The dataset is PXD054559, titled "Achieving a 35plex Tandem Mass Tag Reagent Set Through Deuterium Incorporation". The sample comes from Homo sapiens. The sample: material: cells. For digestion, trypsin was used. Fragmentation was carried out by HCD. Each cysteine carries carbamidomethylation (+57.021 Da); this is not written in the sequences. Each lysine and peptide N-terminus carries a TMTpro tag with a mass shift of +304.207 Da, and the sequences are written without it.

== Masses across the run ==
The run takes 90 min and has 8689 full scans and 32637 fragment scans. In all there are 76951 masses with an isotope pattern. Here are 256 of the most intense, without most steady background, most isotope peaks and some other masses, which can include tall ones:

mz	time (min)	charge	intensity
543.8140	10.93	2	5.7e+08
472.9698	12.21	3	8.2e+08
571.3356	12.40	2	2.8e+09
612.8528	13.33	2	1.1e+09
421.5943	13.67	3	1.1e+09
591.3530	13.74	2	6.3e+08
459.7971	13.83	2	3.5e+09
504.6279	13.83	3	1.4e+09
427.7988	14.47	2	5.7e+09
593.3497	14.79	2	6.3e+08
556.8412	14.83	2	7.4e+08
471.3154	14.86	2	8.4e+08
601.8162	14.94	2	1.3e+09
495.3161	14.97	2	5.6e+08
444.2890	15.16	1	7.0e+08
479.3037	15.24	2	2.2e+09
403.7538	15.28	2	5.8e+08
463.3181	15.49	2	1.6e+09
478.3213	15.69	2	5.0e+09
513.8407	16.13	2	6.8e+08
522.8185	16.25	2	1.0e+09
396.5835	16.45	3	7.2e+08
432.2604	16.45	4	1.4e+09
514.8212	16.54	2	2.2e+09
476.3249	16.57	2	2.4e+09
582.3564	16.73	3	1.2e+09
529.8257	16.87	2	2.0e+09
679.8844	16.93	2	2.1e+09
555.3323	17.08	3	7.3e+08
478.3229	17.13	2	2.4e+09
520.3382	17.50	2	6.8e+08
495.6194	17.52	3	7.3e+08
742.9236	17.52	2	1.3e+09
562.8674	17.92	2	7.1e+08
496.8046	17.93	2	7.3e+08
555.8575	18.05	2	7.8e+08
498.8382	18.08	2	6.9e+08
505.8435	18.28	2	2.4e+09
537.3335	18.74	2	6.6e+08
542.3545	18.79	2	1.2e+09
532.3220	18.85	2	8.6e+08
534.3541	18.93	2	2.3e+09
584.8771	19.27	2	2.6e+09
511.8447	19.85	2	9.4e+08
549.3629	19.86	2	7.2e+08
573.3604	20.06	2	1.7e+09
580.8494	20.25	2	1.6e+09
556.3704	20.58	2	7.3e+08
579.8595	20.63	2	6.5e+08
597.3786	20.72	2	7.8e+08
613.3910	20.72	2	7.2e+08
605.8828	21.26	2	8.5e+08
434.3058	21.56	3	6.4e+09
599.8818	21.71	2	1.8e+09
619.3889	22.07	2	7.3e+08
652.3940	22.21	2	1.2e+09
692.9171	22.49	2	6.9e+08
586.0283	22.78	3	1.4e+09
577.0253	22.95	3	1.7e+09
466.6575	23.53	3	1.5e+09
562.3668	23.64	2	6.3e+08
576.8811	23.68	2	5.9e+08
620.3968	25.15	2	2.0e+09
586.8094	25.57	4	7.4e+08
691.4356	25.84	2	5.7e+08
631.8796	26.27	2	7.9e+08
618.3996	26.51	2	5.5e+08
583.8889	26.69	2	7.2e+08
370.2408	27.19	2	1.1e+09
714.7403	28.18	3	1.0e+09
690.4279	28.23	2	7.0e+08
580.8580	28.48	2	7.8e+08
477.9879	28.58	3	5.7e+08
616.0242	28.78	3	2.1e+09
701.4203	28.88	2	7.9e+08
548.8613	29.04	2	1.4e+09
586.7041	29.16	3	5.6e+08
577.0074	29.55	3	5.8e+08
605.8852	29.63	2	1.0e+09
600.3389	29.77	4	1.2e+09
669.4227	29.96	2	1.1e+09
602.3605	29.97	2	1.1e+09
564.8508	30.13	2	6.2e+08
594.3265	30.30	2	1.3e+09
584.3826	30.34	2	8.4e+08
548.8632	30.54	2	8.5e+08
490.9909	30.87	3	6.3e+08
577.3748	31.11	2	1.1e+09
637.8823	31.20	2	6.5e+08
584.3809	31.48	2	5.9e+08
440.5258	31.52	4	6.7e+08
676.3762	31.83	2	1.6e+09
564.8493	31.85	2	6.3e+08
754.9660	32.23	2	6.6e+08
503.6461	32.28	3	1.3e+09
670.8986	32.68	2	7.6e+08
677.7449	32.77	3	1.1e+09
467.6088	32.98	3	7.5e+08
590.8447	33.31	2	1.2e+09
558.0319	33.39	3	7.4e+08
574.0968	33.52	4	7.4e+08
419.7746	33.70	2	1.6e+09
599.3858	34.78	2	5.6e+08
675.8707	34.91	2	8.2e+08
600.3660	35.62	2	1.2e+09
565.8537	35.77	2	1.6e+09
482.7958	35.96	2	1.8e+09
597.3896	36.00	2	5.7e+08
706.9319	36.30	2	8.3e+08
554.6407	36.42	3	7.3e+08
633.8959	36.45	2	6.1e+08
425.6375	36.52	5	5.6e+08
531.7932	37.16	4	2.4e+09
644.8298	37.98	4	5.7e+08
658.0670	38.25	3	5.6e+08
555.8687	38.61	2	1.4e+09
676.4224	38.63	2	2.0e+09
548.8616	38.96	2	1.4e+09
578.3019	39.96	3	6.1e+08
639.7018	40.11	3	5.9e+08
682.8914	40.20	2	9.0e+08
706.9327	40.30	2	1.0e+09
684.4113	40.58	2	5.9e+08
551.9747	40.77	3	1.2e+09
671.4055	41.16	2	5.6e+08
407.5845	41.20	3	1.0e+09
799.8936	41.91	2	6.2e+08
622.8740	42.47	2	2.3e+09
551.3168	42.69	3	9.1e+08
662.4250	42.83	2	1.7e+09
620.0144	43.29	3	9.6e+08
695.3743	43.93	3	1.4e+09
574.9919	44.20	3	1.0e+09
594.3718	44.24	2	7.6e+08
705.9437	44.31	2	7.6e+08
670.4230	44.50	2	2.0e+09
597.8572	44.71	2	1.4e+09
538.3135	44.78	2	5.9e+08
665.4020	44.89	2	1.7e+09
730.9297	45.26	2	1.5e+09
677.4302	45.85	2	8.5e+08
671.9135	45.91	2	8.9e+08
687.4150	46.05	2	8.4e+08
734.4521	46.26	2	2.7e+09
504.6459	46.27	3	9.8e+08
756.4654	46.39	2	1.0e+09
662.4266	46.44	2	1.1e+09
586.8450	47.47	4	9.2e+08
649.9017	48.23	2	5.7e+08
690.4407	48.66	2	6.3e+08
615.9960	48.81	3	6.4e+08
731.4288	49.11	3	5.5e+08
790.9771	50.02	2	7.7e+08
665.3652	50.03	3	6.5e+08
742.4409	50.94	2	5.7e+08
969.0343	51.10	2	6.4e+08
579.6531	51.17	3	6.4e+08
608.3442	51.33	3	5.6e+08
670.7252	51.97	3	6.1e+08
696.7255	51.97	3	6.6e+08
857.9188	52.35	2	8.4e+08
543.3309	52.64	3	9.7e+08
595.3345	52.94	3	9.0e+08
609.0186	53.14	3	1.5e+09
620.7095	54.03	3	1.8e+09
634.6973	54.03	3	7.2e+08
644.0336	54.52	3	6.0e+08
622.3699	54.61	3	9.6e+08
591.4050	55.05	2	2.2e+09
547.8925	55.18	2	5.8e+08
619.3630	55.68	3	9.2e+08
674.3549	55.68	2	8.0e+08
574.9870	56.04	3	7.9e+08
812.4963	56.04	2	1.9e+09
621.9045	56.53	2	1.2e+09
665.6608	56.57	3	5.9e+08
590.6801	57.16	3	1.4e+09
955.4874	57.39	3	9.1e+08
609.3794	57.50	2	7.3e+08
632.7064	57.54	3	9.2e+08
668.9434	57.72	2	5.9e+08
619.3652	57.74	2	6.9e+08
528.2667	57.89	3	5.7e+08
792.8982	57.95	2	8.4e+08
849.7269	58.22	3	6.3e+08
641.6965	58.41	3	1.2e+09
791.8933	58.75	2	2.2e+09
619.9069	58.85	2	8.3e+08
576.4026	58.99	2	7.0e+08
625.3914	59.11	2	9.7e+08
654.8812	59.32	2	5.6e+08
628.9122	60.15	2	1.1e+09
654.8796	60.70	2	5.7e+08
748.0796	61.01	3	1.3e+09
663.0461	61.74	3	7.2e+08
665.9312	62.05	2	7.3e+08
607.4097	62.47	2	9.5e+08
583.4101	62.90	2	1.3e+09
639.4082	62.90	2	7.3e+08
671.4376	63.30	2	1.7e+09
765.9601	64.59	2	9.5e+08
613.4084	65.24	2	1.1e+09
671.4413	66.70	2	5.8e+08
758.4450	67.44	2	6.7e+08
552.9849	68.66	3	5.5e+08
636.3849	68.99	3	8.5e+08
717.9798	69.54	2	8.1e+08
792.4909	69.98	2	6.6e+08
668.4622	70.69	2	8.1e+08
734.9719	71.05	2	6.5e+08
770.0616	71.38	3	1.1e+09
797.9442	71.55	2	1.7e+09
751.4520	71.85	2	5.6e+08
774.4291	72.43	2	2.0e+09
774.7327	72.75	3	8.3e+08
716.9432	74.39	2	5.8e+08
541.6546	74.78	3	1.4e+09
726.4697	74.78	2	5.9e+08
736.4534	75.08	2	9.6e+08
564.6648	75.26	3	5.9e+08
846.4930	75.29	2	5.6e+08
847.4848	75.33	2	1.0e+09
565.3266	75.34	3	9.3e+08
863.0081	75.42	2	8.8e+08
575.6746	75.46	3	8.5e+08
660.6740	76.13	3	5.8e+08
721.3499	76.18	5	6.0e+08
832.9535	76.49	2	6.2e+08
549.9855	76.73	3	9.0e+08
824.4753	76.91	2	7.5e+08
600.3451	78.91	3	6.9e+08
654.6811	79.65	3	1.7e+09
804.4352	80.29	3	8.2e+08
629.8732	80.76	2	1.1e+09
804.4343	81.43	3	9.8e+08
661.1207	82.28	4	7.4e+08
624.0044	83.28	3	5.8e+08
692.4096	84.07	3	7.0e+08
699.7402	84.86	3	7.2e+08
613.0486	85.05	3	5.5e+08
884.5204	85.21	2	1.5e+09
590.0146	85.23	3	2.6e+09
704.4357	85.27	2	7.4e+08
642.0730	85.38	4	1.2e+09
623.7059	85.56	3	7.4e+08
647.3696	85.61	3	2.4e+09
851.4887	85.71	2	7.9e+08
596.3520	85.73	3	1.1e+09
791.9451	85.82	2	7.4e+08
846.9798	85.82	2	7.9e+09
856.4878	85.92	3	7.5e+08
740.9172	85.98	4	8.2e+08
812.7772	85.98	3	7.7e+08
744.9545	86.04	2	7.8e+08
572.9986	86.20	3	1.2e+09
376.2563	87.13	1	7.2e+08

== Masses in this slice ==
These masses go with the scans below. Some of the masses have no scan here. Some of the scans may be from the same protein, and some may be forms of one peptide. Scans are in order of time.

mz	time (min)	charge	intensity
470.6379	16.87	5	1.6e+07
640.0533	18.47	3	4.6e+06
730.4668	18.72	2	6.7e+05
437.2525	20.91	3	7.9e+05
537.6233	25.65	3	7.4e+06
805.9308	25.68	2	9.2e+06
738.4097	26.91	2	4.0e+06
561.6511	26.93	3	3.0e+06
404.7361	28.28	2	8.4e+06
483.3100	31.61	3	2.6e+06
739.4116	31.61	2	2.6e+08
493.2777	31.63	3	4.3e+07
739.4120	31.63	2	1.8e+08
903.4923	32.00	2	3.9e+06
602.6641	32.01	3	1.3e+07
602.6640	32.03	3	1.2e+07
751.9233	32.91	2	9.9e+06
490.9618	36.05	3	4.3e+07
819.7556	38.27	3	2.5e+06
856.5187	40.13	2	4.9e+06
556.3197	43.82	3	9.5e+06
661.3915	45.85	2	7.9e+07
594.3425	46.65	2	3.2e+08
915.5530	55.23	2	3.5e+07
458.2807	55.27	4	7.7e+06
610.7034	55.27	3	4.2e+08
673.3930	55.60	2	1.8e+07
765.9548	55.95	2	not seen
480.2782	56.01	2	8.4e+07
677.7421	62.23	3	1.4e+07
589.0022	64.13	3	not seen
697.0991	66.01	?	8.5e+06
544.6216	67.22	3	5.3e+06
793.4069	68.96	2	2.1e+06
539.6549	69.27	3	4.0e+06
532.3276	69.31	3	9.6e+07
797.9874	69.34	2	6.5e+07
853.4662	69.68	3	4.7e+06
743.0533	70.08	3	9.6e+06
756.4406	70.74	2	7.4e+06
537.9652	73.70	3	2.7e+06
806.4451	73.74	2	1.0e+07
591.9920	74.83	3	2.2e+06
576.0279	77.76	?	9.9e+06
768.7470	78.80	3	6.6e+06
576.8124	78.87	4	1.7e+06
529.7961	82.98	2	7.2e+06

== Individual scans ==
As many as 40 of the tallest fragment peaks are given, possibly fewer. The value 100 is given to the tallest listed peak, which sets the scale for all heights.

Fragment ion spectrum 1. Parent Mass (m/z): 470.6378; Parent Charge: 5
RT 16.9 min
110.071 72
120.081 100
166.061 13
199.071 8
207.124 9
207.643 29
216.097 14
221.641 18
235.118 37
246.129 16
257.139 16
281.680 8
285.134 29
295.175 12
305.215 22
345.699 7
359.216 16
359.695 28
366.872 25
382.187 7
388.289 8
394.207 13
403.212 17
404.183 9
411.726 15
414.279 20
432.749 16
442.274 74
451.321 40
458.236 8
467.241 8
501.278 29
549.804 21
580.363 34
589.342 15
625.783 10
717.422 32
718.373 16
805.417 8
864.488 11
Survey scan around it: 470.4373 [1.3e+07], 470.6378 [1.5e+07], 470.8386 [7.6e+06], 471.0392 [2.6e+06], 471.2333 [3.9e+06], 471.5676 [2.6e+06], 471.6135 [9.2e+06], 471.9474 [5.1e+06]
Marked peaks:
Imm-F: 120.081
b1: 442.274
Imm-H: 110.071
y1: 451.321
internal PH: 235.118
y2: 580.363
y3: 717.422
y5++: 501.278
internal HF: 285.134
b3++: 359.695
y6+++: 366.872
cleaved tag: 305.215
y6++: 549.804
a1: 414.279
b1++: 221.641
b4++: 403.212
internal HF-CO: 257.139
y3++: 359.216
y4++: 432.749
b2: 589.342
internal SQ: 216.097
b4-H2O++: 394.207
b2++: 295.175
y4: 864.488
b8++: 625.783
internal PH-CO: 207.124
b5-H2O++: 458.236
y2-H2O++: 281.680
b4: 805.417
b5++: 467.241
y13^5: 382.187
Top candidate: HFESQSDDPHFHEK picked at isotope +1 (confidence 99%)
From: Caspase-7 (CASP7, P55210)

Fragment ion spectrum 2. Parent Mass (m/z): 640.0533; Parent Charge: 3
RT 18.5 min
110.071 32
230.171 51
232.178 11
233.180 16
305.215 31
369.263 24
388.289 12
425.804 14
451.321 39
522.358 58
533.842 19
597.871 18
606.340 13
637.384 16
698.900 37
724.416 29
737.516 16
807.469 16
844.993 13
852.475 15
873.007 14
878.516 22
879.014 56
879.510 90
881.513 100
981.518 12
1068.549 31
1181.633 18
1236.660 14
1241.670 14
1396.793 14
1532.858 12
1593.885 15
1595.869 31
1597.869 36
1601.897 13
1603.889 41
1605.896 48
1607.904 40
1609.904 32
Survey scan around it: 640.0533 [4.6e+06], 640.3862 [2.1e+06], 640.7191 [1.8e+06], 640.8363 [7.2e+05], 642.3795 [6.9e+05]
Marked peaks:
y2: 522.358
y1: 451.321
b7++: 698.900
y7: 1068.549
cleaved tag: 305.215
y4: 724.416
b1++: 369.263
b4++: 533.842
y8: 1181.633
b5++: 597.871
y3: 637.384
b1: 737.516
y5: 852.475
b2++: 425.804
b7: 1396.793
y6: 981.518
Top candidate: KISEQSDAK (confidence 99%)
From: ATP synthase F(1) complex subunit alpha, mitochondrial (ATP5F1A, P25705)

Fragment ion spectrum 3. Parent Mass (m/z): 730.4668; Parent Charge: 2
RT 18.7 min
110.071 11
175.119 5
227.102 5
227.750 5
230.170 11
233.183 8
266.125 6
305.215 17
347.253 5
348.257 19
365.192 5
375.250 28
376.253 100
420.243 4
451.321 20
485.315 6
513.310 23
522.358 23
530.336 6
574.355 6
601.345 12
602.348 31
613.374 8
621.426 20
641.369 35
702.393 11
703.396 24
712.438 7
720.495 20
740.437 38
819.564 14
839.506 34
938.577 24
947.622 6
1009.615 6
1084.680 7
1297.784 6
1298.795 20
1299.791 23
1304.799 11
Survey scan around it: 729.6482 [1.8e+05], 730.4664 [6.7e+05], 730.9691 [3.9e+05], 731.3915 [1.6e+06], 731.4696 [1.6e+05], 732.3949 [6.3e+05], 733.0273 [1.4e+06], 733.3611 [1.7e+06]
Marked peaks:
b1: 376.253
b4: 740.437
b3: 641.369
b5: 839.506
b6: 938.577
b2: 513.310
y2: 522.358
y4: 720.495
y1: 451.321
y3: 621.426
a1: 348.257
cleaved tag: 305.215
y5: 819.564
Imm-H: 110.071
a3: 613.374
y7: 1084.680
a4: 712.438
y6: 947.622
b7: 1009.615
internal HQ: 266.125
a2: 485.315
internal HQV: 365.192
Top candidate: AHQVVVAK (confidence 99%)
From: WD repeat-containing protein 1 (WDR1, O75083)

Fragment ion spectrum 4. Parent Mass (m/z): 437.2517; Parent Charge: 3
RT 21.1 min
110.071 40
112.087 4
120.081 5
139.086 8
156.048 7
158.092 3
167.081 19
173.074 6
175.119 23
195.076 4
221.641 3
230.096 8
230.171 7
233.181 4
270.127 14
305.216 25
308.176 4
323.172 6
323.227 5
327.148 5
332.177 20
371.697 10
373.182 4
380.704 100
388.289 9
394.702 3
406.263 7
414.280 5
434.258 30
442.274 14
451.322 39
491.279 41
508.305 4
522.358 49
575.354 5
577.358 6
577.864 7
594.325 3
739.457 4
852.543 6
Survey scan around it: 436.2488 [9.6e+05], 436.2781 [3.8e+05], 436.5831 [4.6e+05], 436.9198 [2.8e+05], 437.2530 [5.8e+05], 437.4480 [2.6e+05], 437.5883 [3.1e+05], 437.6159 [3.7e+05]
Marked peaks:
y2: 522.358
b2: 491.279
y1: 451.322
b1: 434.258
cleaved tag: 305.216
a1: 406.263
a3: 594.325
Top candidate: EGMS[Dehydrated]PAK (confidence 85%); or other (confidence 15%)
From: Serine/threonine-protein kinase PRP4 homolog (PRP4K, Q13523)

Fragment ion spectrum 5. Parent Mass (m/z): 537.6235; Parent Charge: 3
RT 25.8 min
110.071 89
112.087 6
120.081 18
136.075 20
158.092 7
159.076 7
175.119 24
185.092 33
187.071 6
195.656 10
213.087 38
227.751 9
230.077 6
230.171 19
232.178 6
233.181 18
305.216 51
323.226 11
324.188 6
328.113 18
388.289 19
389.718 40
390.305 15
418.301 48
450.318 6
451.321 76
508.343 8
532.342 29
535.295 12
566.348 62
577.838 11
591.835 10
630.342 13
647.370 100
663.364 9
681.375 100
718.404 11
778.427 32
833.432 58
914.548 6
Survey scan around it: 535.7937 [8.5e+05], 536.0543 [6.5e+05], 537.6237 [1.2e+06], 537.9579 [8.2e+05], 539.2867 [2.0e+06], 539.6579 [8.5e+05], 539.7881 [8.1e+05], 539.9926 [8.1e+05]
Marked peaks:
y3: 681.375
b3: 647.370
y1: 451.321
y2: 566.348
b5: 833.432
cleaved tag: 305.216
b1: 418.301
y4++: 389.718
internal DP: 213.087
internal DP-CO: 185.092
y4: 778.427
b2: 532.342
internal DPD: 328.113
a1: 390.305
b3-NH3: 630.342
b4: 718.404
y3-H2O: 663.364
internal DA-CO: 159.076
internal ND: 230.077
internal DA: 187.071
Top candidate: LNDADPDDK (confidence 99%)
From: Serine/threonine-protein kinase PRP4 homolog (PRP4K, Q13523)

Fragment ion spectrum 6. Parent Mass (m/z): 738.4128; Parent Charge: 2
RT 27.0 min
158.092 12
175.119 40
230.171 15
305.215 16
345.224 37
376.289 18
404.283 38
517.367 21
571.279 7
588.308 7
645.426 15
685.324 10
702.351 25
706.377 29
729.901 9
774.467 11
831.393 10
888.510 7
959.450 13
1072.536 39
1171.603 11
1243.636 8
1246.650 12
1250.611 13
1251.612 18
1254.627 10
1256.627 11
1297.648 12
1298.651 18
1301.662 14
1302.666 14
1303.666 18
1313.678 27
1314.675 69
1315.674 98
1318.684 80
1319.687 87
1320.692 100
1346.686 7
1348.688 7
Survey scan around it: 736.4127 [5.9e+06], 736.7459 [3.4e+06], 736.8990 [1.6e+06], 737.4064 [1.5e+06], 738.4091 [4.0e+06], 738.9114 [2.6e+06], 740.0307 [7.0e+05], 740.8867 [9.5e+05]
Marked peaks:
y1: 175.119
y9: 1072.536
b1: 404.283
y3: 345.224
y6: 702.351
b2: 517.367
a1: 376.289
cleaved tag: 305.215
b3: 645.426
y8: 959.450
y1-NH3: 158.092
b4: 774.467
y6-NH3: 685.324
y7: 831.393
precursor-NH3++: 729.901
y5-NH3: 571.279
y5: 588.308
b5: 888.510
Top candidate: VLQENNEGLR (confidence 99%)
From: Isoform 4 of Kinesin-like protein KIF20B (KIF20B, Q96Q89-4) (or a close relative)

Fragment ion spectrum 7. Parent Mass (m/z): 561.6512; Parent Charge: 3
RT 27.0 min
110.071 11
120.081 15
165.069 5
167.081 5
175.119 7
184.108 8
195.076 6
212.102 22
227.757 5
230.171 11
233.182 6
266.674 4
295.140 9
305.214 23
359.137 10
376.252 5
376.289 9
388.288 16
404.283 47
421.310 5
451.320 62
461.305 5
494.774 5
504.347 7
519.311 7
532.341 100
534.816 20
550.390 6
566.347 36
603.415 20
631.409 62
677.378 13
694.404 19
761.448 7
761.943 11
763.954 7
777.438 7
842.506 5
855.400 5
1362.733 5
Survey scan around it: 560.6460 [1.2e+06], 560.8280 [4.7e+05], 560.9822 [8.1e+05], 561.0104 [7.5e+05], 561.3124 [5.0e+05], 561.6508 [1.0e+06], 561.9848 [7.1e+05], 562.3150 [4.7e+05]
Marked peaks:
b2: 532.341
y1: 451.320
b3: 631.409
b1: 404.283
y2: 566.347
cleaved tag: 305.214
internal PN: 212.102
a3: 603.415
y3: 694.404
y3-NH3: 677.378
internal PNM[Oxidation]: 359.137
a1: 376.289
internal PN-CO: 184.108
y4-CH4SO: 777.438
a2: 504.347
b5: 842.506
Top candidate: VQVPNM[Oxidation]QDK (confidence 99%)
From: Splicing factor 3A subunit 1 (SF3A1, Q15459)

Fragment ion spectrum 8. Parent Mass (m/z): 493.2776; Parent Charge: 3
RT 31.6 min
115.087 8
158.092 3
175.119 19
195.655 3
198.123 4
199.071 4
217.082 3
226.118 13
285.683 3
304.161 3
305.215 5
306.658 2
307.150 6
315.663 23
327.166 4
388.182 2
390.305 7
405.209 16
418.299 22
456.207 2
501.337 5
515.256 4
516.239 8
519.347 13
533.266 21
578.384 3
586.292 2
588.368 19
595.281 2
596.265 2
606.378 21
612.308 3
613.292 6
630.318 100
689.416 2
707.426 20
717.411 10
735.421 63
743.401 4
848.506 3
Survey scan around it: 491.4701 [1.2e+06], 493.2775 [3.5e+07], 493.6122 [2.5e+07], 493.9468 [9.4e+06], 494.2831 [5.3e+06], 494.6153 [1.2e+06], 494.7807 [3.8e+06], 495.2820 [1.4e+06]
Marked peaks:
y5: 630.318
b4: 735.421
y5++: 315.663
b1: 418.299
y4: 533.266
b3: 606.378
a4: 707.426
b3-H2O: 588.368
y1: 175.119
y3: 405.209
b2: 519.347
internal PQ: 226.118
b4-H2O: 717.411
y4-NH3: 516.239
a1: 390.305
y5-NH3: 613.292
y5-NH3++: 307.150
cleaved tag: 305.215
b2-H2O: 501.337
y4-H2O: 515.256
internal SE-H2O: 199.071
internal PQ-CO: 198.123
y6: 743.401
internal PQT: 327.166
internal SE: 217.082
a3: 578.384
y2: 304.161
y1-NH3: 158.092
b5: 848.506
y5-H2O: 612.308
y3-NH3: 388.182
y5-H2O++: 306.658
internal PQTE: 456.207
Top candidate: ITSEIPQTER (confidence 99%)
From: SAP domain-containing ribonucleoprotein (SARNP, P82979)

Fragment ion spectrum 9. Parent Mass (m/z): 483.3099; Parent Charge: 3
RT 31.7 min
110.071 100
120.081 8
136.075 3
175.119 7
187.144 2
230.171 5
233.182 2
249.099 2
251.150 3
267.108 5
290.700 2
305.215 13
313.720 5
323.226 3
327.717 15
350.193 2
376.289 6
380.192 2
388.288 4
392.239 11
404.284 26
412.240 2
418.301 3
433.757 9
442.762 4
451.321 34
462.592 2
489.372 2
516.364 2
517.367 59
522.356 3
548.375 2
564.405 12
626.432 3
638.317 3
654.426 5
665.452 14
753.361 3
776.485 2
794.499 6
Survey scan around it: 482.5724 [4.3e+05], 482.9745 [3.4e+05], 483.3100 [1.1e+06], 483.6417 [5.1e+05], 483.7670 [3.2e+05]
Marked peaks:
Imm-H: 110.071
b2: 517.367
y1: 451.321
b1: 404.284
b3++: 327.717
y3: 665.452
cleaved tag: 305.215
y2: 564.405
b4++: 392.239
b5-H2O++: 433.757
a1: 376.289
y4: 794.499
b3: 654.426
internal HE: 267.108
b5++: 442.762
a3: 626.432
internal LH: 251.150
y4-H2O: 776.485
internal HE-H2O: 249.099
a2: 489.372
internal LHE: 380.192
Top candidate: VLHETIK (confidence 99%)
From: DNA endonuclease RBBP8 (RBBP8, Q99708)

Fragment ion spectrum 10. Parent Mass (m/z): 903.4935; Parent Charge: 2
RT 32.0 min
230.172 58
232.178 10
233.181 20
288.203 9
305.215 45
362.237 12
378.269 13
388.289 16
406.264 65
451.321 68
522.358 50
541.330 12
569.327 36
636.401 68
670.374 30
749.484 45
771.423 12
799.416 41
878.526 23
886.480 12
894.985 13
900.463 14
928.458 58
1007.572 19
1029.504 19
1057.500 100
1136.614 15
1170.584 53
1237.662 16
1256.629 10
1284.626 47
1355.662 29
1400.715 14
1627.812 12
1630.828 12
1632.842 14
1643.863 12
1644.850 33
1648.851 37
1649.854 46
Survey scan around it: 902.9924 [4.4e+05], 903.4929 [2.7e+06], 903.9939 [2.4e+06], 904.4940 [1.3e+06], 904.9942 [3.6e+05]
Marked peaks:
b6: 1057.500
y3: 636.401
y1: 451.321
b1: 406.264
b5: 928.458
b7: 1170.584
y2: 522.358
b8: 1284.626
cleaved tag: 305.215
y4: 749.484
b4: 799.416
b2: 569.327
b3: 670.374
b9: 1355.662
y5: 878.526
y6: 1007.572
a6: 1029.504
y8: 1237.662
y7: 1136.614
a5: 900.463
y9: 1400.715
precursor-NH3++: 894.985
a1: 378.269
a4: 771.423
a2: 541.330
a8: 1256.629
Top candidate: TYTEEELNAK (confidence 99%)
From: [F-actin]-monooxygenase MICAL3 (MICAL3, Q7RTP6)

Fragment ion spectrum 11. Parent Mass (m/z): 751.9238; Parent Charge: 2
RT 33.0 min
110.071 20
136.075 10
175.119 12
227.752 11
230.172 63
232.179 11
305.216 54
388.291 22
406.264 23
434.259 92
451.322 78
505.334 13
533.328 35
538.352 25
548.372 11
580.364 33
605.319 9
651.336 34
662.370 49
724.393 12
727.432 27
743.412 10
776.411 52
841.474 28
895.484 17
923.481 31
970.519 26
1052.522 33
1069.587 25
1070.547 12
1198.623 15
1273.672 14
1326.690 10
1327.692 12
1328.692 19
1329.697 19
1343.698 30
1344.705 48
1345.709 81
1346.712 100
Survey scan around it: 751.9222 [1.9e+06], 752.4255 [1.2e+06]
Marked peaks:
b1: 434.259
y1: 451.322
cleaved tag: 305.216
b4: 776.411
b3: 662.370
b2: 533.328
b6: 1052.522
y2: 580.364
b5: 923.481
y4: 841.474
y3: 727.432
y5: 970.519
y6: 1069.587
a1: 406.264
a5: 895.484
a2: 505.334
precursor-NH3++: 743.412
Top candidate: EVENFEK (confidence 99%)
From: Isoform 4 of Kinesin-like protein KIF20B (KIF20B, Q96Q89-4) (or a close relative)

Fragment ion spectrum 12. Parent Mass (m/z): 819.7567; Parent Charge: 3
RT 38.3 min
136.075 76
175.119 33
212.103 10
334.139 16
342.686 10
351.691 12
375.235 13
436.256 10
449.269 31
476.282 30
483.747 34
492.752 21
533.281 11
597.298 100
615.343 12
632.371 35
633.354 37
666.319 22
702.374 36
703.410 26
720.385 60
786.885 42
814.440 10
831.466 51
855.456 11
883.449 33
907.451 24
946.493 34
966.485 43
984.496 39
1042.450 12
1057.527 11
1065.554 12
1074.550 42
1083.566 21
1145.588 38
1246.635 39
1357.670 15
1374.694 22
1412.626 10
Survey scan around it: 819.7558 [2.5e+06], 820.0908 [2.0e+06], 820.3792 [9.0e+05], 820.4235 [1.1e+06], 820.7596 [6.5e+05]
Marked peaks:
Imm-Y: 136.075
b5: 720.385
y8: 831.466
b7-H2O: 966.485
y10: 1074.550
b7: 984.496
y12: 1246.635
y11: 1145.588
b4: 633.354
b5-H2O: 702.374
y6: 632.371
y9: 946.493
y1: 175.119
b6: 883.449
b2: 449.269
y4: 476.282
y7: 703.410
y13: 1374.694
b8: 1083.566
y13-NH3: 1357.670
y3: 375.235
b8-H2O: 1065.554
b4-H2O: 615.343
a6: 855.456
y10-NH3: 1057.527
y8-NH3: 814.440
Top candidate: GSPSSYTVQTAQDQAGVTSIR (confidence 99%)
From: Unconventional myosin-XIX (MYO19, Q96H55)

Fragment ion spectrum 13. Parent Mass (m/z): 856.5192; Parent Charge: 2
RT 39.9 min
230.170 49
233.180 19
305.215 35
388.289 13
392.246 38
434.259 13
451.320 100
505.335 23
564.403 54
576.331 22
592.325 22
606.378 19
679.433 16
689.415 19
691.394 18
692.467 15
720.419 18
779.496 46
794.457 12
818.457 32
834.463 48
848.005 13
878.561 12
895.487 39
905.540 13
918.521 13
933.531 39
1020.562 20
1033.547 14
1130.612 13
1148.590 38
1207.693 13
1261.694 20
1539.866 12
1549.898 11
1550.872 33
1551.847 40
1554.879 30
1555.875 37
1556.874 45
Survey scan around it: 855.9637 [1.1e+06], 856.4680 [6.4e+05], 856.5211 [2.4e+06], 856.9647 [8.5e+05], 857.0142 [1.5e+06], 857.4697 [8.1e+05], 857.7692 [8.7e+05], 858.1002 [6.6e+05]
Marked peaks:
y1: 451.320
y2: 564.403
b5: 834.463
y4: 779.496
b6: 933.531
b1: 392.246
cleaved tag: 305.215
b2: 505.335
b7: 1020.562
b9: 1261.694
b3: 606.378
b4: 720.419
y3: 692.467
b8-H2O: 1130.612
y8: 1207.693
a6: 905.540
precursor-NH3++: 848.005
y5: 878.561
Top candidate: SITNNVSQIK (confidence 90%)
From: Isoform 4 of Kinesin-like protein KIF20B (KIF20B, Q96Q89-4) (or a close relative)

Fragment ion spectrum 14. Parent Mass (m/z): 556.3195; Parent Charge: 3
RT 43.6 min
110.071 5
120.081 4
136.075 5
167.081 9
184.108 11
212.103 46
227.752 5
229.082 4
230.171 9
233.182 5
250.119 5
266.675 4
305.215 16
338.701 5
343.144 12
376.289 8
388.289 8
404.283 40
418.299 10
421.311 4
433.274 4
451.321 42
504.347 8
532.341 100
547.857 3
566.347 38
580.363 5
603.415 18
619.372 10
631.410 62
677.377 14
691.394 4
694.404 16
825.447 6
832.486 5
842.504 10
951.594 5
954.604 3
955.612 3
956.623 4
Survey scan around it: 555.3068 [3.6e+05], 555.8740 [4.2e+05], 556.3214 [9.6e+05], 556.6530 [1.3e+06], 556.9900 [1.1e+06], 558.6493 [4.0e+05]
Compared with scan 7, the neutral mass is about 16.00 Da lighter. Shared peaks include scan 7's b1, b2, b3, b5, y1, y2 and y3.
Marked peaks:
b2: 532.341
b3: 631.410
internal PN: 212.103
y1: 451.321
b1: 404.283
y2: 566.347
a3: 603.415
cleaved tag: 305.215
y3: 694.404
y3-NH3: 677.377
internal PNM: 343.144
internal PN-CO: 184.108
b5: 842.504
a1: 376.289
a2: 504.347
y4: 825.447
y3-H2O++: 338.701
Top candidate: VQVPNMQDK (confidence 99%)
From: Splicing factor 3A subunit 1 (SF3A1, Q15459)

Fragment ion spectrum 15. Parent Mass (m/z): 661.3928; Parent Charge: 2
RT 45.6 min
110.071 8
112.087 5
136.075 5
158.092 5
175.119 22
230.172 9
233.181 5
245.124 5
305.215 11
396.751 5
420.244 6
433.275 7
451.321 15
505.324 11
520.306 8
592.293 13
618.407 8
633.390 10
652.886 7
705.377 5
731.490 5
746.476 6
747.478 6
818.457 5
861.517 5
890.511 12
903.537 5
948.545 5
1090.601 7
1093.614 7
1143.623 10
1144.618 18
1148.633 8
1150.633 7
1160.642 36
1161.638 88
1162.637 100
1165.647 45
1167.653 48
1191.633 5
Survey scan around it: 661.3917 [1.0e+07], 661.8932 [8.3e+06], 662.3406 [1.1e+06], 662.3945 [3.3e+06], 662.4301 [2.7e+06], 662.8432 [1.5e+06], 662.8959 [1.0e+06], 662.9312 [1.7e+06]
Marked peaks:
y1: 175.119
cleaved tag: 305.215
b3: 633.390
b2: 520.306
b1: 433.275
precursor-NH3++: 652.886
b4: 746.476
y1-NH3: 158.092
y2-NH3: 245.124
Imm-R-NH3: 112.087
Top candidate: QSILNSLSR (confidence 90%)
From: RNA cytidine acetyltransferase (NAT10, Q9H0A0)

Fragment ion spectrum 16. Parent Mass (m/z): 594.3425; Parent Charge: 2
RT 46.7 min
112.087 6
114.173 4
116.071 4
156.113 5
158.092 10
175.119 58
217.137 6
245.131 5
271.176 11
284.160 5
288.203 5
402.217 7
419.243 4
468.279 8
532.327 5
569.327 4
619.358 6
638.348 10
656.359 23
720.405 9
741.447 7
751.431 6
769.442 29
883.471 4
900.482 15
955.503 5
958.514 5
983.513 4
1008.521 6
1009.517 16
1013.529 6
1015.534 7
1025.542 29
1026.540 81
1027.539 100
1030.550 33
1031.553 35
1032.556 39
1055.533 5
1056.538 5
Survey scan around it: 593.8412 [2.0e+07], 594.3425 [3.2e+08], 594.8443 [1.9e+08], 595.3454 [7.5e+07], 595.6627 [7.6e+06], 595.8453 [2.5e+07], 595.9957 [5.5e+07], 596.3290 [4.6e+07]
Marked peaks:
y1: 175.119
b4: 769.442
b3: 656.359
b5: 900.482
y2-NH3: 271.176
y1-NH3: 158.092
b3-H2O: 638.348
y6: 720.405
b1: 468.279
a4: 741.447
y3-NH3: 402.217
b4-H2O: 751.431
y5: 619.358
Imm-R-NH3: 112.087
y2: 288.203
y4: 532.327
b2: 569.327
y3: 419.243
Top candidate: YTSLMLR (confidence 99%)
From: WD repeat-containing protein 1 (WDR1, O75083)

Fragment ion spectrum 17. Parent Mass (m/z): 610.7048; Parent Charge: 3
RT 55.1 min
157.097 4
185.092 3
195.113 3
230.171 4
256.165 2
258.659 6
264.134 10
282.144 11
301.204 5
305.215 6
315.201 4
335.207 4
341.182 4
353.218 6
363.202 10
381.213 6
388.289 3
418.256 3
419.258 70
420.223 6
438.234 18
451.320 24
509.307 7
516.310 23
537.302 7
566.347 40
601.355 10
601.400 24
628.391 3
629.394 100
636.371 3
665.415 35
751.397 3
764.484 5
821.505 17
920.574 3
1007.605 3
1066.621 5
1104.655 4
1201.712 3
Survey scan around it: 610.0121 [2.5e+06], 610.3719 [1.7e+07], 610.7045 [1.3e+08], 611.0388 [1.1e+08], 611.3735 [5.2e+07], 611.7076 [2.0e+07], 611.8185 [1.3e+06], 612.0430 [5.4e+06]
Marked peaks:
b3: 629.394
b1: 419.258
y2: 566.347
y3: 665.415
y1: 451.320
a3: 601.400
b2: 516.310
internal PPSVG: 438.234
y5: 821.505
internal PPS: 282.144
y9++: 601.355
internal PPS-H2O: 264.134
internal PPSVGV: 537.302
internal PPSV: 381.213
cleaved tag: 305.215
b8: 1066.621
y4: 764.484
y8: 1104.655
internal VG: 157.097
internal PSVG: 341.182
y7: 1007.605
y9: 1201.712
internal PP: 195.113
y6: 920.574
internal PS: 185.092
internal VGV: 256.165
Top candidate: NPLPPSVGVVDK (confidence 99%)
From: SERPINE1 mRNA-binding protein 1 (SERBP1, Q8NC51)

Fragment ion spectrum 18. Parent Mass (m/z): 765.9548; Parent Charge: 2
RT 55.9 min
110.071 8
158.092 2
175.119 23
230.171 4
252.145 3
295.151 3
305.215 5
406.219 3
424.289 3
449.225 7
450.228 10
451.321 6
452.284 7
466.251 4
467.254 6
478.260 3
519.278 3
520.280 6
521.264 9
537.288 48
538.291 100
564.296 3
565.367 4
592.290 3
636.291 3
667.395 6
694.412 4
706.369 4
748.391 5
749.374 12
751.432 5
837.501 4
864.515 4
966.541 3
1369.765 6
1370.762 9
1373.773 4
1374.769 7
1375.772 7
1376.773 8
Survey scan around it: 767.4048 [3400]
Marked peaks:
b1: 452.284
y1: 451.321
y3: 667.395
b4: 751.432
cleaved tag: 305.215
y5: 837.501
b5: 864.515
b3: 694.412
b2: 565.367
a1: 424.289
y6: 966.541
Top candidate: FIEGISEK (confidence 90%)
From: RNA cytidine acetyltransferase (NAT10, Q9H0A0)

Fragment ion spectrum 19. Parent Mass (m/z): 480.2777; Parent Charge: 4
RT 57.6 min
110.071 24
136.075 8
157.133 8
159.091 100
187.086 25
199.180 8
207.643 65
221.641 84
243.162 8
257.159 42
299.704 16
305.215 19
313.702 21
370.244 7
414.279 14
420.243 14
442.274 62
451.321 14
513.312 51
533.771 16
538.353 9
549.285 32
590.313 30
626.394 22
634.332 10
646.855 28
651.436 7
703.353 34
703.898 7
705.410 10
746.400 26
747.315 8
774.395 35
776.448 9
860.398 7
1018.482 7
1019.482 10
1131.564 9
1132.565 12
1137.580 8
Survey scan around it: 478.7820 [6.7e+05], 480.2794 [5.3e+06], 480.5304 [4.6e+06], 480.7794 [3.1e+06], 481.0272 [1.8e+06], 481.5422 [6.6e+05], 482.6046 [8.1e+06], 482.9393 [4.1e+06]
Marked peaks:
b1++: 221.641
b1: 442.274
b2: 513.312
b2++: 257.159
y7++: 590.313
y8++: 646.855
Imm-H: 110.071
b3: 626.394
b3++: 313.702
cleaved tag: 305.215
y6++: 533.771
a1: 414.279
y1: 451.321
b8++: 634.332
y2: 538.353
Imm-Y: 136.075
b4++: 370.244
y3: 651.436
Top candidate: HALIIYDDLSK with a sodium ion in place of a proton (+21.982 Da); the site is not settled (confidence 90%)
From: ATP synthase F(1) complex subunit alpha, mitochondrial (ATP5F1A, P25705)

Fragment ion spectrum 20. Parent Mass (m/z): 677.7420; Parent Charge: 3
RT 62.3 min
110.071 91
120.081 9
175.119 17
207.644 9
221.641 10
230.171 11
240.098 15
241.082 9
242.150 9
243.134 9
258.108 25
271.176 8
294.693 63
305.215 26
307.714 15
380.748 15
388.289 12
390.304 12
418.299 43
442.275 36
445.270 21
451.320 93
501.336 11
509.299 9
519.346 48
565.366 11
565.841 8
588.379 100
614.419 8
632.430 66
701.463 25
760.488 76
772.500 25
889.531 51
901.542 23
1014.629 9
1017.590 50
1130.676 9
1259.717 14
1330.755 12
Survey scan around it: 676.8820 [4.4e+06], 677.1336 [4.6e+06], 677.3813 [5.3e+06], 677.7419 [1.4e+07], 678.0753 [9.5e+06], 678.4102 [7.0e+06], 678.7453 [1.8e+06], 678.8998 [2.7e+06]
Marked peaks:
y2: 588.379
y1: 451.320
Imm-H: 110.071
b4: 760.488
b3: 632.430
y2++: 294.693
b5: 889.531
b6: 1017.590
b2: 519.346
b1: 418.299
y5-H2O++: 442.275
cleaved tag: 305.215
y3: 701.463
y4: 772.500
internal QE: 258.108
y5: 901.542
internal QE-H2O: 240.098
b8: 1259.717
a1: 390.304
b9: 1330.755
b2-H2O: 501.336
internal LQ: 242.150
internal IE: 243.134
b7: 1130.676
y6: 1014.629
b3-H2O: 614.419
Top candidate: ITLQEQIEAIHK (confidence 99%)
From: Splicing factor 3A subunit 1 (SF3A1, Q15459)

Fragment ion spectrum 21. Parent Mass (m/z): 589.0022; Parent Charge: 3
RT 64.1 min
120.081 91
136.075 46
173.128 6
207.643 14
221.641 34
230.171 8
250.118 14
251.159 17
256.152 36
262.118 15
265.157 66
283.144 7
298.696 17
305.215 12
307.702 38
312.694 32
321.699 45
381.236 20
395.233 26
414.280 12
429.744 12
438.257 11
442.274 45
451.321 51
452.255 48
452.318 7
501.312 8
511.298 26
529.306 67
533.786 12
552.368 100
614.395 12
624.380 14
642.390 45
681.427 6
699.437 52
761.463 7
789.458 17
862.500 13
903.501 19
Marked peaks:
y2: 552.368
Imm-F: 120.081
b2: 529.306
b2++: 265.157
y3: 699.437
y1: 451.321
b5++: 452.255
Imm-Y: 136.075
b1: 442.274
b3: 642.390
b3++: 321.699
b2-H2O++: 256.152
b1++: 221.641
b3-H2O++: 312.694
b4++: 395.233
b2-H2O: 511.298
b5: 903.501
b4: 789.458
internal FN: 262.118
b3-H2O: 624.380
y4: 862.500
b6++: 533.786
a3: 614.395
cleaved tag: 305.215
a1: 414.280
a2: 501.312
a4: 761.463
y3-H2O: 681.427
Top candidate: HSLFNYFTK (confidence 99%)
From: Splicing factor 3A subunit 1 (SF3A1, Q15459)

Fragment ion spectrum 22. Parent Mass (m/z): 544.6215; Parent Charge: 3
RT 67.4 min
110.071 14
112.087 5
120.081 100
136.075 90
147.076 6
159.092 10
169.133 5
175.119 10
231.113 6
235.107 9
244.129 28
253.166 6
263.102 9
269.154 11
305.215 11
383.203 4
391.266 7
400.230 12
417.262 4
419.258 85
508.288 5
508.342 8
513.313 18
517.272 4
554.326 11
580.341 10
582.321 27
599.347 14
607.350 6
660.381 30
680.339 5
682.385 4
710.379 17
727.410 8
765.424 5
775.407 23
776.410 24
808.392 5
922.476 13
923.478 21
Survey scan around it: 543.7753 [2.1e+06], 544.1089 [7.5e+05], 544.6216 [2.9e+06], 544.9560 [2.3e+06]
Marked peaks:
Imm-F: 120.081
Imm-Y: 136.075
b1: 419.258
y5: 660.381
y2: 244.129
b2: 582.321
y6: 775.407
y4: 513.313
b3: 710.379
y7: 922.476
y3: 400.230
a2: 554.326
cleaved tag: 305.215
internal FD-CO: 235.107
internal FD: 263.102
a1: 391.266
y1: 147.076
Imm-R-NH3: 112.087
internal FLR: 417.262
a3: 682.385
y3-NH3: 383.203
Top candidate: NYQFDFLRPQ (confidence 99%)
From: Splicing factor 3A subunit 1 (SF3A1, Q15459)

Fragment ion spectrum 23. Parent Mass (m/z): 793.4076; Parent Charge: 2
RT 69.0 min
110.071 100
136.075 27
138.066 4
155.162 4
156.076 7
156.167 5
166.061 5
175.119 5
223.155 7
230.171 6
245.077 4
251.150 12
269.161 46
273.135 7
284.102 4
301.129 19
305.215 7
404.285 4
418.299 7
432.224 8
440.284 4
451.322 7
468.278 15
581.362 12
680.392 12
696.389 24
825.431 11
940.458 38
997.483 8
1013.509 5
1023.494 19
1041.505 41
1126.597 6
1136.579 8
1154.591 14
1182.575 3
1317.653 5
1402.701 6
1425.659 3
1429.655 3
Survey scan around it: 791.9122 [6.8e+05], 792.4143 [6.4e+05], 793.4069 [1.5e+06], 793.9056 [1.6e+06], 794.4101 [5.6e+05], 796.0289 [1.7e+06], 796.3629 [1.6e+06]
Marked peaks:
Imm-H: 110.071
y2: 269.161
b6: 1041.505
b5: 940.458
Imm-Y: 136.075
b3: 696.389
internal YH: 301.129
b6-H2O: 1023.494
b1: 468.278
b7: 1154.591
y2-H2O: 251.150
b2: 581.362
b4: 825.431
b7-H2O: 1136.579
y3: 432.224
internal YH-CO: 273.135
cleaved tag: 305.215
a7: 1126.597
a6: 1013.509
b8: 1317.653
a1: 440.284
internal DE: 245.077
Top candidate: YLDEDTIYHL (confidence 99%)
From: S-adenosylmethionine synthase isoform type-2 (MAT2A, P31153)

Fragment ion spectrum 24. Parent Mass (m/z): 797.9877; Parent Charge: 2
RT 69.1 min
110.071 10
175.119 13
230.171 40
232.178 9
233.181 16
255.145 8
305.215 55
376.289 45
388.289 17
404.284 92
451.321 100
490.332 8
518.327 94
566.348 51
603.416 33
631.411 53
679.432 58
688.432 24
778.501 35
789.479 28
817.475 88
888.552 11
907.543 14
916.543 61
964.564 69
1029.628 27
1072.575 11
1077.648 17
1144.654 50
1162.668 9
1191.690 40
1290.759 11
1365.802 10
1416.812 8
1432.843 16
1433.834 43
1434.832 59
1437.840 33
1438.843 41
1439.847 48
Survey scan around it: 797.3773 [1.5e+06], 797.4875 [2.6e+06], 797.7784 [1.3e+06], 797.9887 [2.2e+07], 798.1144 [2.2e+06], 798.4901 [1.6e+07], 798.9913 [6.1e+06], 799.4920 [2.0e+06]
Marked peaks:
y1: 451.321
b2: 518.327
b1: 404.284
b5: 817.475
y6: 964.564
b6: 916.543
y3: 679.432
cleaved tag: 305.215
b3: 631.411
y2: 566.348
b8: 1144.654
a1: 376.289
y8: 1191.690
y4: 778.501
a3: 603.416
precursor-NH3++: 789.479
b7: 1029.628
b4: 688.432
y7: 1077.648
y5: 907.543
a6: 888.552
a2: 490.332
Top candidate: VNIGEVLDK (confidence 99%)
From: Serine/threonine-protein kinase PRP4 homolog (PRP4K, Q13523)

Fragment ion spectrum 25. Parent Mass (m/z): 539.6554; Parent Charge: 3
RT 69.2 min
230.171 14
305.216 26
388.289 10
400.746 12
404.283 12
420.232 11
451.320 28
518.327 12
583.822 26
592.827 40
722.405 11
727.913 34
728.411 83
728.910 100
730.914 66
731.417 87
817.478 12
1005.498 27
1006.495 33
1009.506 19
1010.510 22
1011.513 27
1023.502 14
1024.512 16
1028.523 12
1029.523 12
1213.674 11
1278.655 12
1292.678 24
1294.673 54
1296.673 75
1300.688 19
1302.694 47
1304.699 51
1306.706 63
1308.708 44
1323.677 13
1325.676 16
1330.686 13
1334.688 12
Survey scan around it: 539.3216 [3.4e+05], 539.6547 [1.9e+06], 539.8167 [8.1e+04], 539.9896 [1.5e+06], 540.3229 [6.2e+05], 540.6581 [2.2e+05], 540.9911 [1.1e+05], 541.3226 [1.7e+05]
Marked peaks: none made
Top candidate: none found

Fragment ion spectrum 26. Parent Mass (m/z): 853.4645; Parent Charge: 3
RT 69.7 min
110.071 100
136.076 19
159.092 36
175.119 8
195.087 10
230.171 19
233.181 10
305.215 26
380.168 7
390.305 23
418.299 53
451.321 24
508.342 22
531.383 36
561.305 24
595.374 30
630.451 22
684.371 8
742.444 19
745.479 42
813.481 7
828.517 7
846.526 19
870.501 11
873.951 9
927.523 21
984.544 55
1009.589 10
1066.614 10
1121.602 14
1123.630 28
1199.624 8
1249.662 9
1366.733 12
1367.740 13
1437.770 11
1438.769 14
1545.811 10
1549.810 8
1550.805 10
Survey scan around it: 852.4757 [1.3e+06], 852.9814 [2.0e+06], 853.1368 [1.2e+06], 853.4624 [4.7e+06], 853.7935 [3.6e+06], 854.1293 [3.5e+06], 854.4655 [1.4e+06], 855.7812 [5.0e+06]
Marked peaks:
Imm-H: 110.071
y8: 984.544
b1: 418.299
b4: 745.479
Imm-W: 159.092
b2: 531.383
y3: 595.374
b8: 1123.630
cleaved tag: 305.215
y9++: 561.305
y1: 451.321
a1: 390.305
b3: 630.451
y2: 508.342
y7: 927.523
b5: 846.526
y4: 742.444
Imm-Y: 136.076
b11 13C: 1438.769
y9: 1121.602
b10 13C: 1367.740
b10: 1366.733
y6: 870.501
b11: 1437.770
b6: 1009.589
b7: 1066.614
internal HG: 195.087
y11: 1249.662
b5-H2O: 828.517
y5: 813.481
Top candidate: IIVDTYGGWGAHGGGAFSGK (confidence 99%)
From: S-adenosylmethionine synthase isoform type-2 (MAT2A, P31153) (or a close relative)

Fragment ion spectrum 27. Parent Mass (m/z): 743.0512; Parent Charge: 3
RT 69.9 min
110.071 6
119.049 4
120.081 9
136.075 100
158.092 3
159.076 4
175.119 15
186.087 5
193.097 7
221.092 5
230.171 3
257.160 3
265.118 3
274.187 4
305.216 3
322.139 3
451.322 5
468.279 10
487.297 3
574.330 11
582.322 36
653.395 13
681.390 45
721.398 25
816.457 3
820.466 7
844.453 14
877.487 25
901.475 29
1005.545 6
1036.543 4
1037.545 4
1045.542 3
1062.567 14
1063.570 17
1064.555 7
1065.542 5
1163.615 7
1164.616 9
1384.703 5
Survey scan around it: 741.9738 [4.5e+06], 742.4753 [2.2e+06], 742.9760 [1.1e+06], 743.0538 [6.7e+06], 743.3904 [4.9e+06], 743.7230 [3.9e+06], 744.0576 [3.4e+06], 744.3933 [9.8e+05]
Marked peaks:
Imm-Y: 136.075
b3: 681.390
b2: 582.322
b5: 901.475
y6: 721.398
y8: 877.487
y10 13C: 1063.570
y1: 175.119
b4: 844.453
y10: 1062.567
a3: 653.395
y5: 574.330
b1: 468.279
Imm-F: 120.081
y11 13C: 1164.616
internal YG-CO: 193.097
y7: 820.466
y11: 1163.615
y9: 1005.545
internal YG: 221.092
internal GQ: 186.087
internal TG: 159.076
y2: 274.187
internal YT: 265.118
y4: 487.297
a4: 816.457
y10-NH3: 1045.542
cleaved tag: 305.216
internal GYT: 322.139
y1-NH3: 158.092
y2-NH3: 257.160
Top candidate: YNVYGYTGQGVFSNVVR (confidence 99%)
From: Serine/threonine-protein kinase PRP4 homolog (PRP4K, Q13523)

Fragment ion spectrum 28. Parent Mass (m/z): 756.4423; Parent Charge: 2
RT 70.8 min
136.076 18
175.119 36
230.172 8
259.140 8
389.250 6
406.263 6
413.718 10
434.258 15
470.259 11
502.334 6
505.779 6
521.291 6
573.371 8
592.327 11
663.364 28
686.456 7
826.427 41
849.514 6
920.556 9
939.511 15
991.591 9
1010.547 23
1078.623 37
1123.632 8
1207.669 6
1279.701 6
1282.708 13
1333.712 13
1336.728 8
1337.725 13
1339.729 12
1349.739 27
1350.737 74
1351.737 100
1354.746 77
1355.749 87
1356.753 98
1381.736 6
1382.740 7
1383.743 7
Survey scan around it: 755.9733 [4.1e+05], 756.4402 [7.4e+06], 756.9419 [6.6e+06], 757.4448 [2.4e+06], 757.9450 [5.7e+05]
Marked peaks:
b5: 826.427
y10: 1078.623
y1: 175.119
b4: 663.364
b7: 1010.547
Imm-Y: 136.076
b6: 939.511
b1: 434.258
b3: 592.327
y9: 991.591
y8: 920.556
y5: 573.371
b8: 1123.632
y2-NH3: 259.140
y6: 686.456
y4: 502.334
y7: 849.514
b2: 521.291
y3: 389.250
a1: 406.263
Top candidate: ESAAYLALLTR (confidence 99%)
From: Structure-specific endonuclease subunit MUS81 (MUS81, Q96NY9)

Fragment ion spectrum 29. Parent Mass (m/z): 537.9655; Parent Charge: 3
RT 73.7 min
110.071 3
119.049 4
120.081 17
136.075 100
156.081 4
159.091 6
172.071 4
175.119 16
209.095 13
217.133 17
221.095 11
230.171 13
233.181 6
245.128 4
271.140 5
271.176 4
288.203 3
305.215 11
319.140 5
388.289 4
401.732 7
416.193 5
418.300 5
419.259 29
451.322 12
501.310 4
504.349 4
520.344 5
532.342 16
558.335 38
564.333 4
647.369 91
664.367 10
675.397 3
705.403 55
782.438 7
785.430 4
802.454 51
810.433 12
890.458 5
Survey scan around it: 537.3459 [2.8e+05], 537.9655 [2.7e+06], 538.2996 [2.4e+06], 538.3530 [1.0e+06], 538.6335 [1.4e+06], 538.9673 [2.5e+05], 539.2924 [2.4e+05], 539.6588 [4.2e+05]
Marked peaks:
Imm-Y: 136.075
b3: 647.369
y6: 705.403
y7: 802.454
y5: 558.335
b1: 419.259
Imm-F: 120.081
internal PF-CO: 217.133
y1: 175.119
b2: 532.342
b4: 810.433
cleaved tag: 305.215
y7++: 401.732
a4: 782.438
internal FGN: 319.140
b5-NH3: 890.458
internal GNV: 271.140
internal PFGN: 416.193
internal PF: 245.128
a2: 504.349
internal GN: 172.071
y2-NH3: 271.176
y7-NH3: 785.430
y4: 501.310
y2: 288.203
Top candidate: NLDYPFGNVLR (confidence 99%)
From: N-acylethanolamine-hydrolyzing acid amidase (NAAA, Q02083)

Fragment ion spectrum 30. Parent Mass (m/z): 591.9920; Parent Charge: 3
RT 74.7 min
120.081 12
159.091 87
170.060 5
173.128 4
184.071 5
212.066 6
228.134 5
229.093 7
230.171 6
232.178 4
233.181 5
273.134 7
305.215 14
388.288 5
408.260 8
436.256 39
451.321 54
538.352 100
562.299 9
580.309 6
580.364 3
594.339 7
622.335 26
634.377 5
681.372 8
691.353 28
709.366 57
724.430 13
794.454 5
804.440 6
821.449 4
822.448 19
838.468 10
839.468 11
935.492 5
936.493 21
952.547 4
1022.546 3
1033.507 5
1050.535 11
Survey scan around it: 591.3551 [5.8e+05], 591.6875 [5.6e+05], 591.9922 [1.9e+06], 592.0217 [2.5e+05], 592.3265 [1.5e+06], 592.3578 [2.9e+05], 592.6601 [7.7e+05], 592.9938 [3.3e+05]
Marked peaks:
y2: 538.352
Imm-W: 159.091
b3: 709.366
y1: 451.321
b1: 436.256
b3-H2O: 691.353
b2: 622.335
b5: 936.493
b4: 822.448
cleaved tag: 305.215
y3: 724.430
b6: 1050.535
y4 13C: 839.468
y4: 838.468
a1: 408.260
a3: 681.372
a2: 594.339
internal NN: 229.093
b4-H2O: 804.440
a4: 794.454
b6-NH3: 1033.507
internal LN: 228.134
y5-NH3: 935.492
y4-NH3: 821.449
a6: 1022.546
Top candidate: MWSLNNWSK (confidence 99%)
From: U3 small nucleolar RNA-associated protein 25 homolog (UTP25, Q68CQ4)

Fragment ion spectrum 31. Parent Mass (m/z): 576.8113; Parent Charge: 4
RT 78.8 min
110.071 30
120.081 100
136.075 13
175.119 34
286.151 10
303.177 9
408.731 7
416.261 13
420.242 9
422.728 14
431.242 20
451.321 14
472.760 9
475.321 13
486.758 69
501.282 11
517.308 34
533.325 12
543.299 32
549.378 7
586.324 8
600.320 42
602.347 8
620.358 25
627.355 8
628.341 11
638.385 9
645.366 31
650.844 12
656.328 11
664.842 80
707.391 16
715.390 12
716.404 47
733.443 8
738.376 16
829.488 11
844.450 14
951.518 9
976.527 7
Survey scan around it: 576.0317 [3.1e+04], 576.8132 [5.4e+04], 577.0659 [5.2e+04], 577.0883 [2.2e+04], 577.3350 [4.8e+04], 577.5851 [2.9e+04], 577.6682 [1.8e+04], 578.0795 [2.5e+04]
Marked peaks:
Imm-F: 120.081
b9++: 664.842
b6++: 486.758
y6: 716.404
b8++: 600.320
y1: 175.119
y4: 517.308
b7++: 543.299
y5: 645.366
Imm-H: 110.071
b3: 620.358
b4: 707.391
b10++: 738.376
b5: 844.450
b5++: 422.728
y3: 416.261
b2: 533.325
y7: 829.488
y5-NH3: 628.341
b9-NH3++: 656.328
y2-NH3: 286.151
b1: 420.242
y2: 303.177
b3-H2O: 602.347
y5-H2O: 627.355
Top candidate: DLSSHQLNEFLAQTLQR (confidence 99%)
From: Leukotriene A-4 hydrolase (LTA4H, P09960)

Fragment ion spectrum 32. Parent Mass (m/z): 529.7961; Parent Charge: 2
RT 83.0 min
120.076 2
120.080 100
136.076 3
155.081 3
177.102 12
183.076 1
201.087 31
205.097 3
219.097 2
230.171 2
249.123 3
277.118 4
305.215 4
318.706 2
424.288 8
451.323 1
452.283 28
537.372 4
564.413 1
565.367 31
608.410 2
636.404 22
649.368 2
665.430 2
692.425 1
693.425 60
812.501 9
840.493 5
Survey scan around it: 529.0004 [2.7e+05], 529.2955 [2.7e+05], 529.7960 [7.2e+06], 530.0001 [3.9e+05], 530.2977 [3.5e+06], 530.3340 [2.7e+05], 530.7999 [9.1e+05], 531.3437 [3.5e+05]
Marked peaks:
Imm-F: 120.080
b4: 693.425
b2: 565.367
y2-H2O: 201.087
b1: 452.283
b3: 636.404
internal GF-CO: 177.102
a5: 812.501
a1: 424.288
b5: 840.493
a2: 537.372
internal FE: 277.118
cleaved tag: 305.215
internal FE-CO: 249.123
internal GF: 205.097
a3: 608.410
y2: 219.097
a4: 665.430
Top candidate: FLAGFEA (confidence 95%)
From: ATP synthase F(1) complex subunit alpha, mitochondrial (ATP5F1A, P25705)

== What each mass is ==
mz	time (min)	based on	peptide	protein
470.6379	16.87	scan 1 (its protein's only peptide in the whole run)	HFESQSDDPHFHEK picked at isotope +1	CASP7 (rests on one peptide)
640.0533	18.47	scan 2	KISEQSDAK	ATP5F1A
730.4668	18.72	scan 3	AHQVVVAK	WDR1
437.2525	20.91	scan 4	EGMS[Dehydrated]PAK	PRP4K
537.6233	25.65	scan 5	LNDADPDDK	PRP4K
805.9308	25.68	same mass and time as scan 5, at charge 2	LNDADPDDK	PRP4K
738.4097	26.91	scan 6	VLQENNEGLR	KIF20B (or a close relative)
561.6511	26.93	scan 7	VQVPNM[Oxidation]QDK	SF3A1
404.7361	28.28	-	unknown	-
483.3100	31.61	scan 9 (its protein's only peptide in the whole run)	VLHETIK	RBBP8 (rests on one peptide)
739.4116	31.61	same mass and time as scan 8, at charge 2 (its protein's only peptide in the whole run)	ITSEIPQTER	SARNP (rests on one peptide)
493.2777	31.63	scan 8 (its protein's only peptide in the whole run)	ITSEIPQTER	SARNP (rests on one peptide)
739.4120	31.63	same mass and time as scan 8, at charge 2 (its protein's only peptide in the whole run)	ITSEIPQTER	SARNP (rests on one peptide)
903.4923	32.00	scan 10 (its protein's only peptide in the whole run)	TYTEEELNAK	MICAL3 (rests on one peptide)
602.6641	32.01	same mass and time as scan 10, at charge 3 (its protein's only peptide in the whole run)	TYTEEELNAK	MICAL3 (rests on one peptide)
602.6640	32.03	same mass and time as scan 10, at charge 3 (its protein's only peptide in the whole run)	TYTEEELNAK	MICAL3 (rests on one peptide)
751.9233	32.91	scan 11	EVENFEK	KIF20B (or a close relative)
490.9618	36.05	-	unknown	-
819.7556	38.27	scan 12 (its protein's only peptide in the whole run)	GSPSSYTVQTAQDQAGVTSIR	MYO19 (rests on one peptide)
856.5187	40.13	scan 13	SITNNVSQIK	KIF20B (or a close relative)
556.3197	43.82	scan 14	VQVPNMQDK	SF3A1
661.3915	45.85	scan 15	QSILNSLSR	NAT10
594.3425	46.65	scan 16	YTSLMLR	WDR1
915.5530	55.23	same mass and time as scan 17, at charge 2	NPLPPSVGVVDK	SERBP1
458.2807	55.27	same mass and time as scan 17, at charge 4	NPLPPSVGVVDK	SERBP1
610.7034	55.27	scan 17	NPLPPSVGVVDK	SERBP1
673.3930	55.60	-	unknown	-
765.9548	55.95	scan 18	FIEGISEK	NAT10
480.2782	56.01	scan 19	HALIIYDDLSK with a sodium ion in place of a proton (+21.982 Da) (unlocalised)	ATP5F1A
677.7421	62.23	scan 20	ITLQEQIEAIHK	SF3A1
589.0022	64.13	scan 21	HSLFNYFTK	SF3A1
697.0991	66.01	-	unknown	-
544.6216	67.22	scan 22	NYQFDFLRPQ	SF3A1
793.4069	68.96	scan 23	YLDEDTIYHL	MAT2A
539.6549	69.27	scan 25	unknown	-
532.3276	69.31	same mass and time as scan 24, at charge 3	VNIGEVLDK	PRP4K
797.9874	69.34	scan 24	VNIGEVLDK	PRP4K
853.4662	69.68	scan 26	IIVDTYGGWGAHGGGAFSGK	MAT2A (or a close relative)
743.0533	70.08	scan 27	YNVYGYTGQGVFSNVVR	PRP4K
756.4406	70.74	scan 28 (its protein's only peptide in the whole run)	ESAAYLALLTR	MUS81 (rests on one peptide)
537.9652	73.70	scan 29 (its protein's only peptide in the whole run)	NLDYPFGNVLR	NAAA (rests on one peptide)
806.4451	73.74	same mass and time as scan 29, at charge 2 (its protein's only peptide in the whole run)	NLDYPFGNVLR	NAAA (rests on one peptide)
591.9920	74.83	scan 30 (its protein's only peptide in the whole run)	MWSLNNWSK	UTP25 (rests on one peptide)
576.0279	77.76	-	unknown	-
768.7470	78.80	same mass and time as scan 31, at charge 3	DLSSHQLNEFLAQTLQR	LTA4H
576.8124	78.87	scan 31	DLSSHQLNEFLAQTLQR	LTA4H
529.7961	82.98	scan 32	FLAGFEA	ATP5F1A

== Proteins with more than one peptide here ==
- Scans 2, 19 and 32: 3 peptides of ATP synthase F(1) complex subunit alpha, mitochondrial (ATP5F1A, P25705). These scans cover residues 306-316, 531-539 and 547-553 of its 553 residues.
- Scans 3 and 16: 2 peptides of WD repeat-containing protein 1 (WDR1, O75083). These scans cover residues 58-65 and 390-396 of its 606 residues.
- Scans 4, 5, 24 and 27: 4 peptides of Serine/threonine-protein kinase PRP4 homolog (PRP4K, Q13523). These scans cover residues 90-96, 677-685, 687-703 and 739-747 of its 1007 residues.
- Scans 6, 11 and 13: 3 peptides of Isoform 4 of Kinesin-like protein KIF20B (KIF20B, Q96Q89-4). These scans cover residues 879-888, 974-983 and 1713-1719 of its 1722 residues. Each could also come from a close relative.
- Scans 7, 14, 20, 21 and 22: 4 peptides of Splicing factor 3A subunit 1 (SF3A1, Q15459). These scans cover residues 192-210, 520-531 and 709-717 of its 793 residues.
- Scans 15 and 18: 2 peptides of RNA cytidine acetyltransferase (NAT10, Q9H0A0). These scans cover residues 267-274 and 588-596 of its 1025 residues.
- Scans 23 and 26: 2 peptides of S-adenosylmethionine synthase isoform type-2 (MAT2A, P31153). These scans cover residues 235-244 and 266-285 of its 395 residues. 1 of the peptides could also come from a close relative.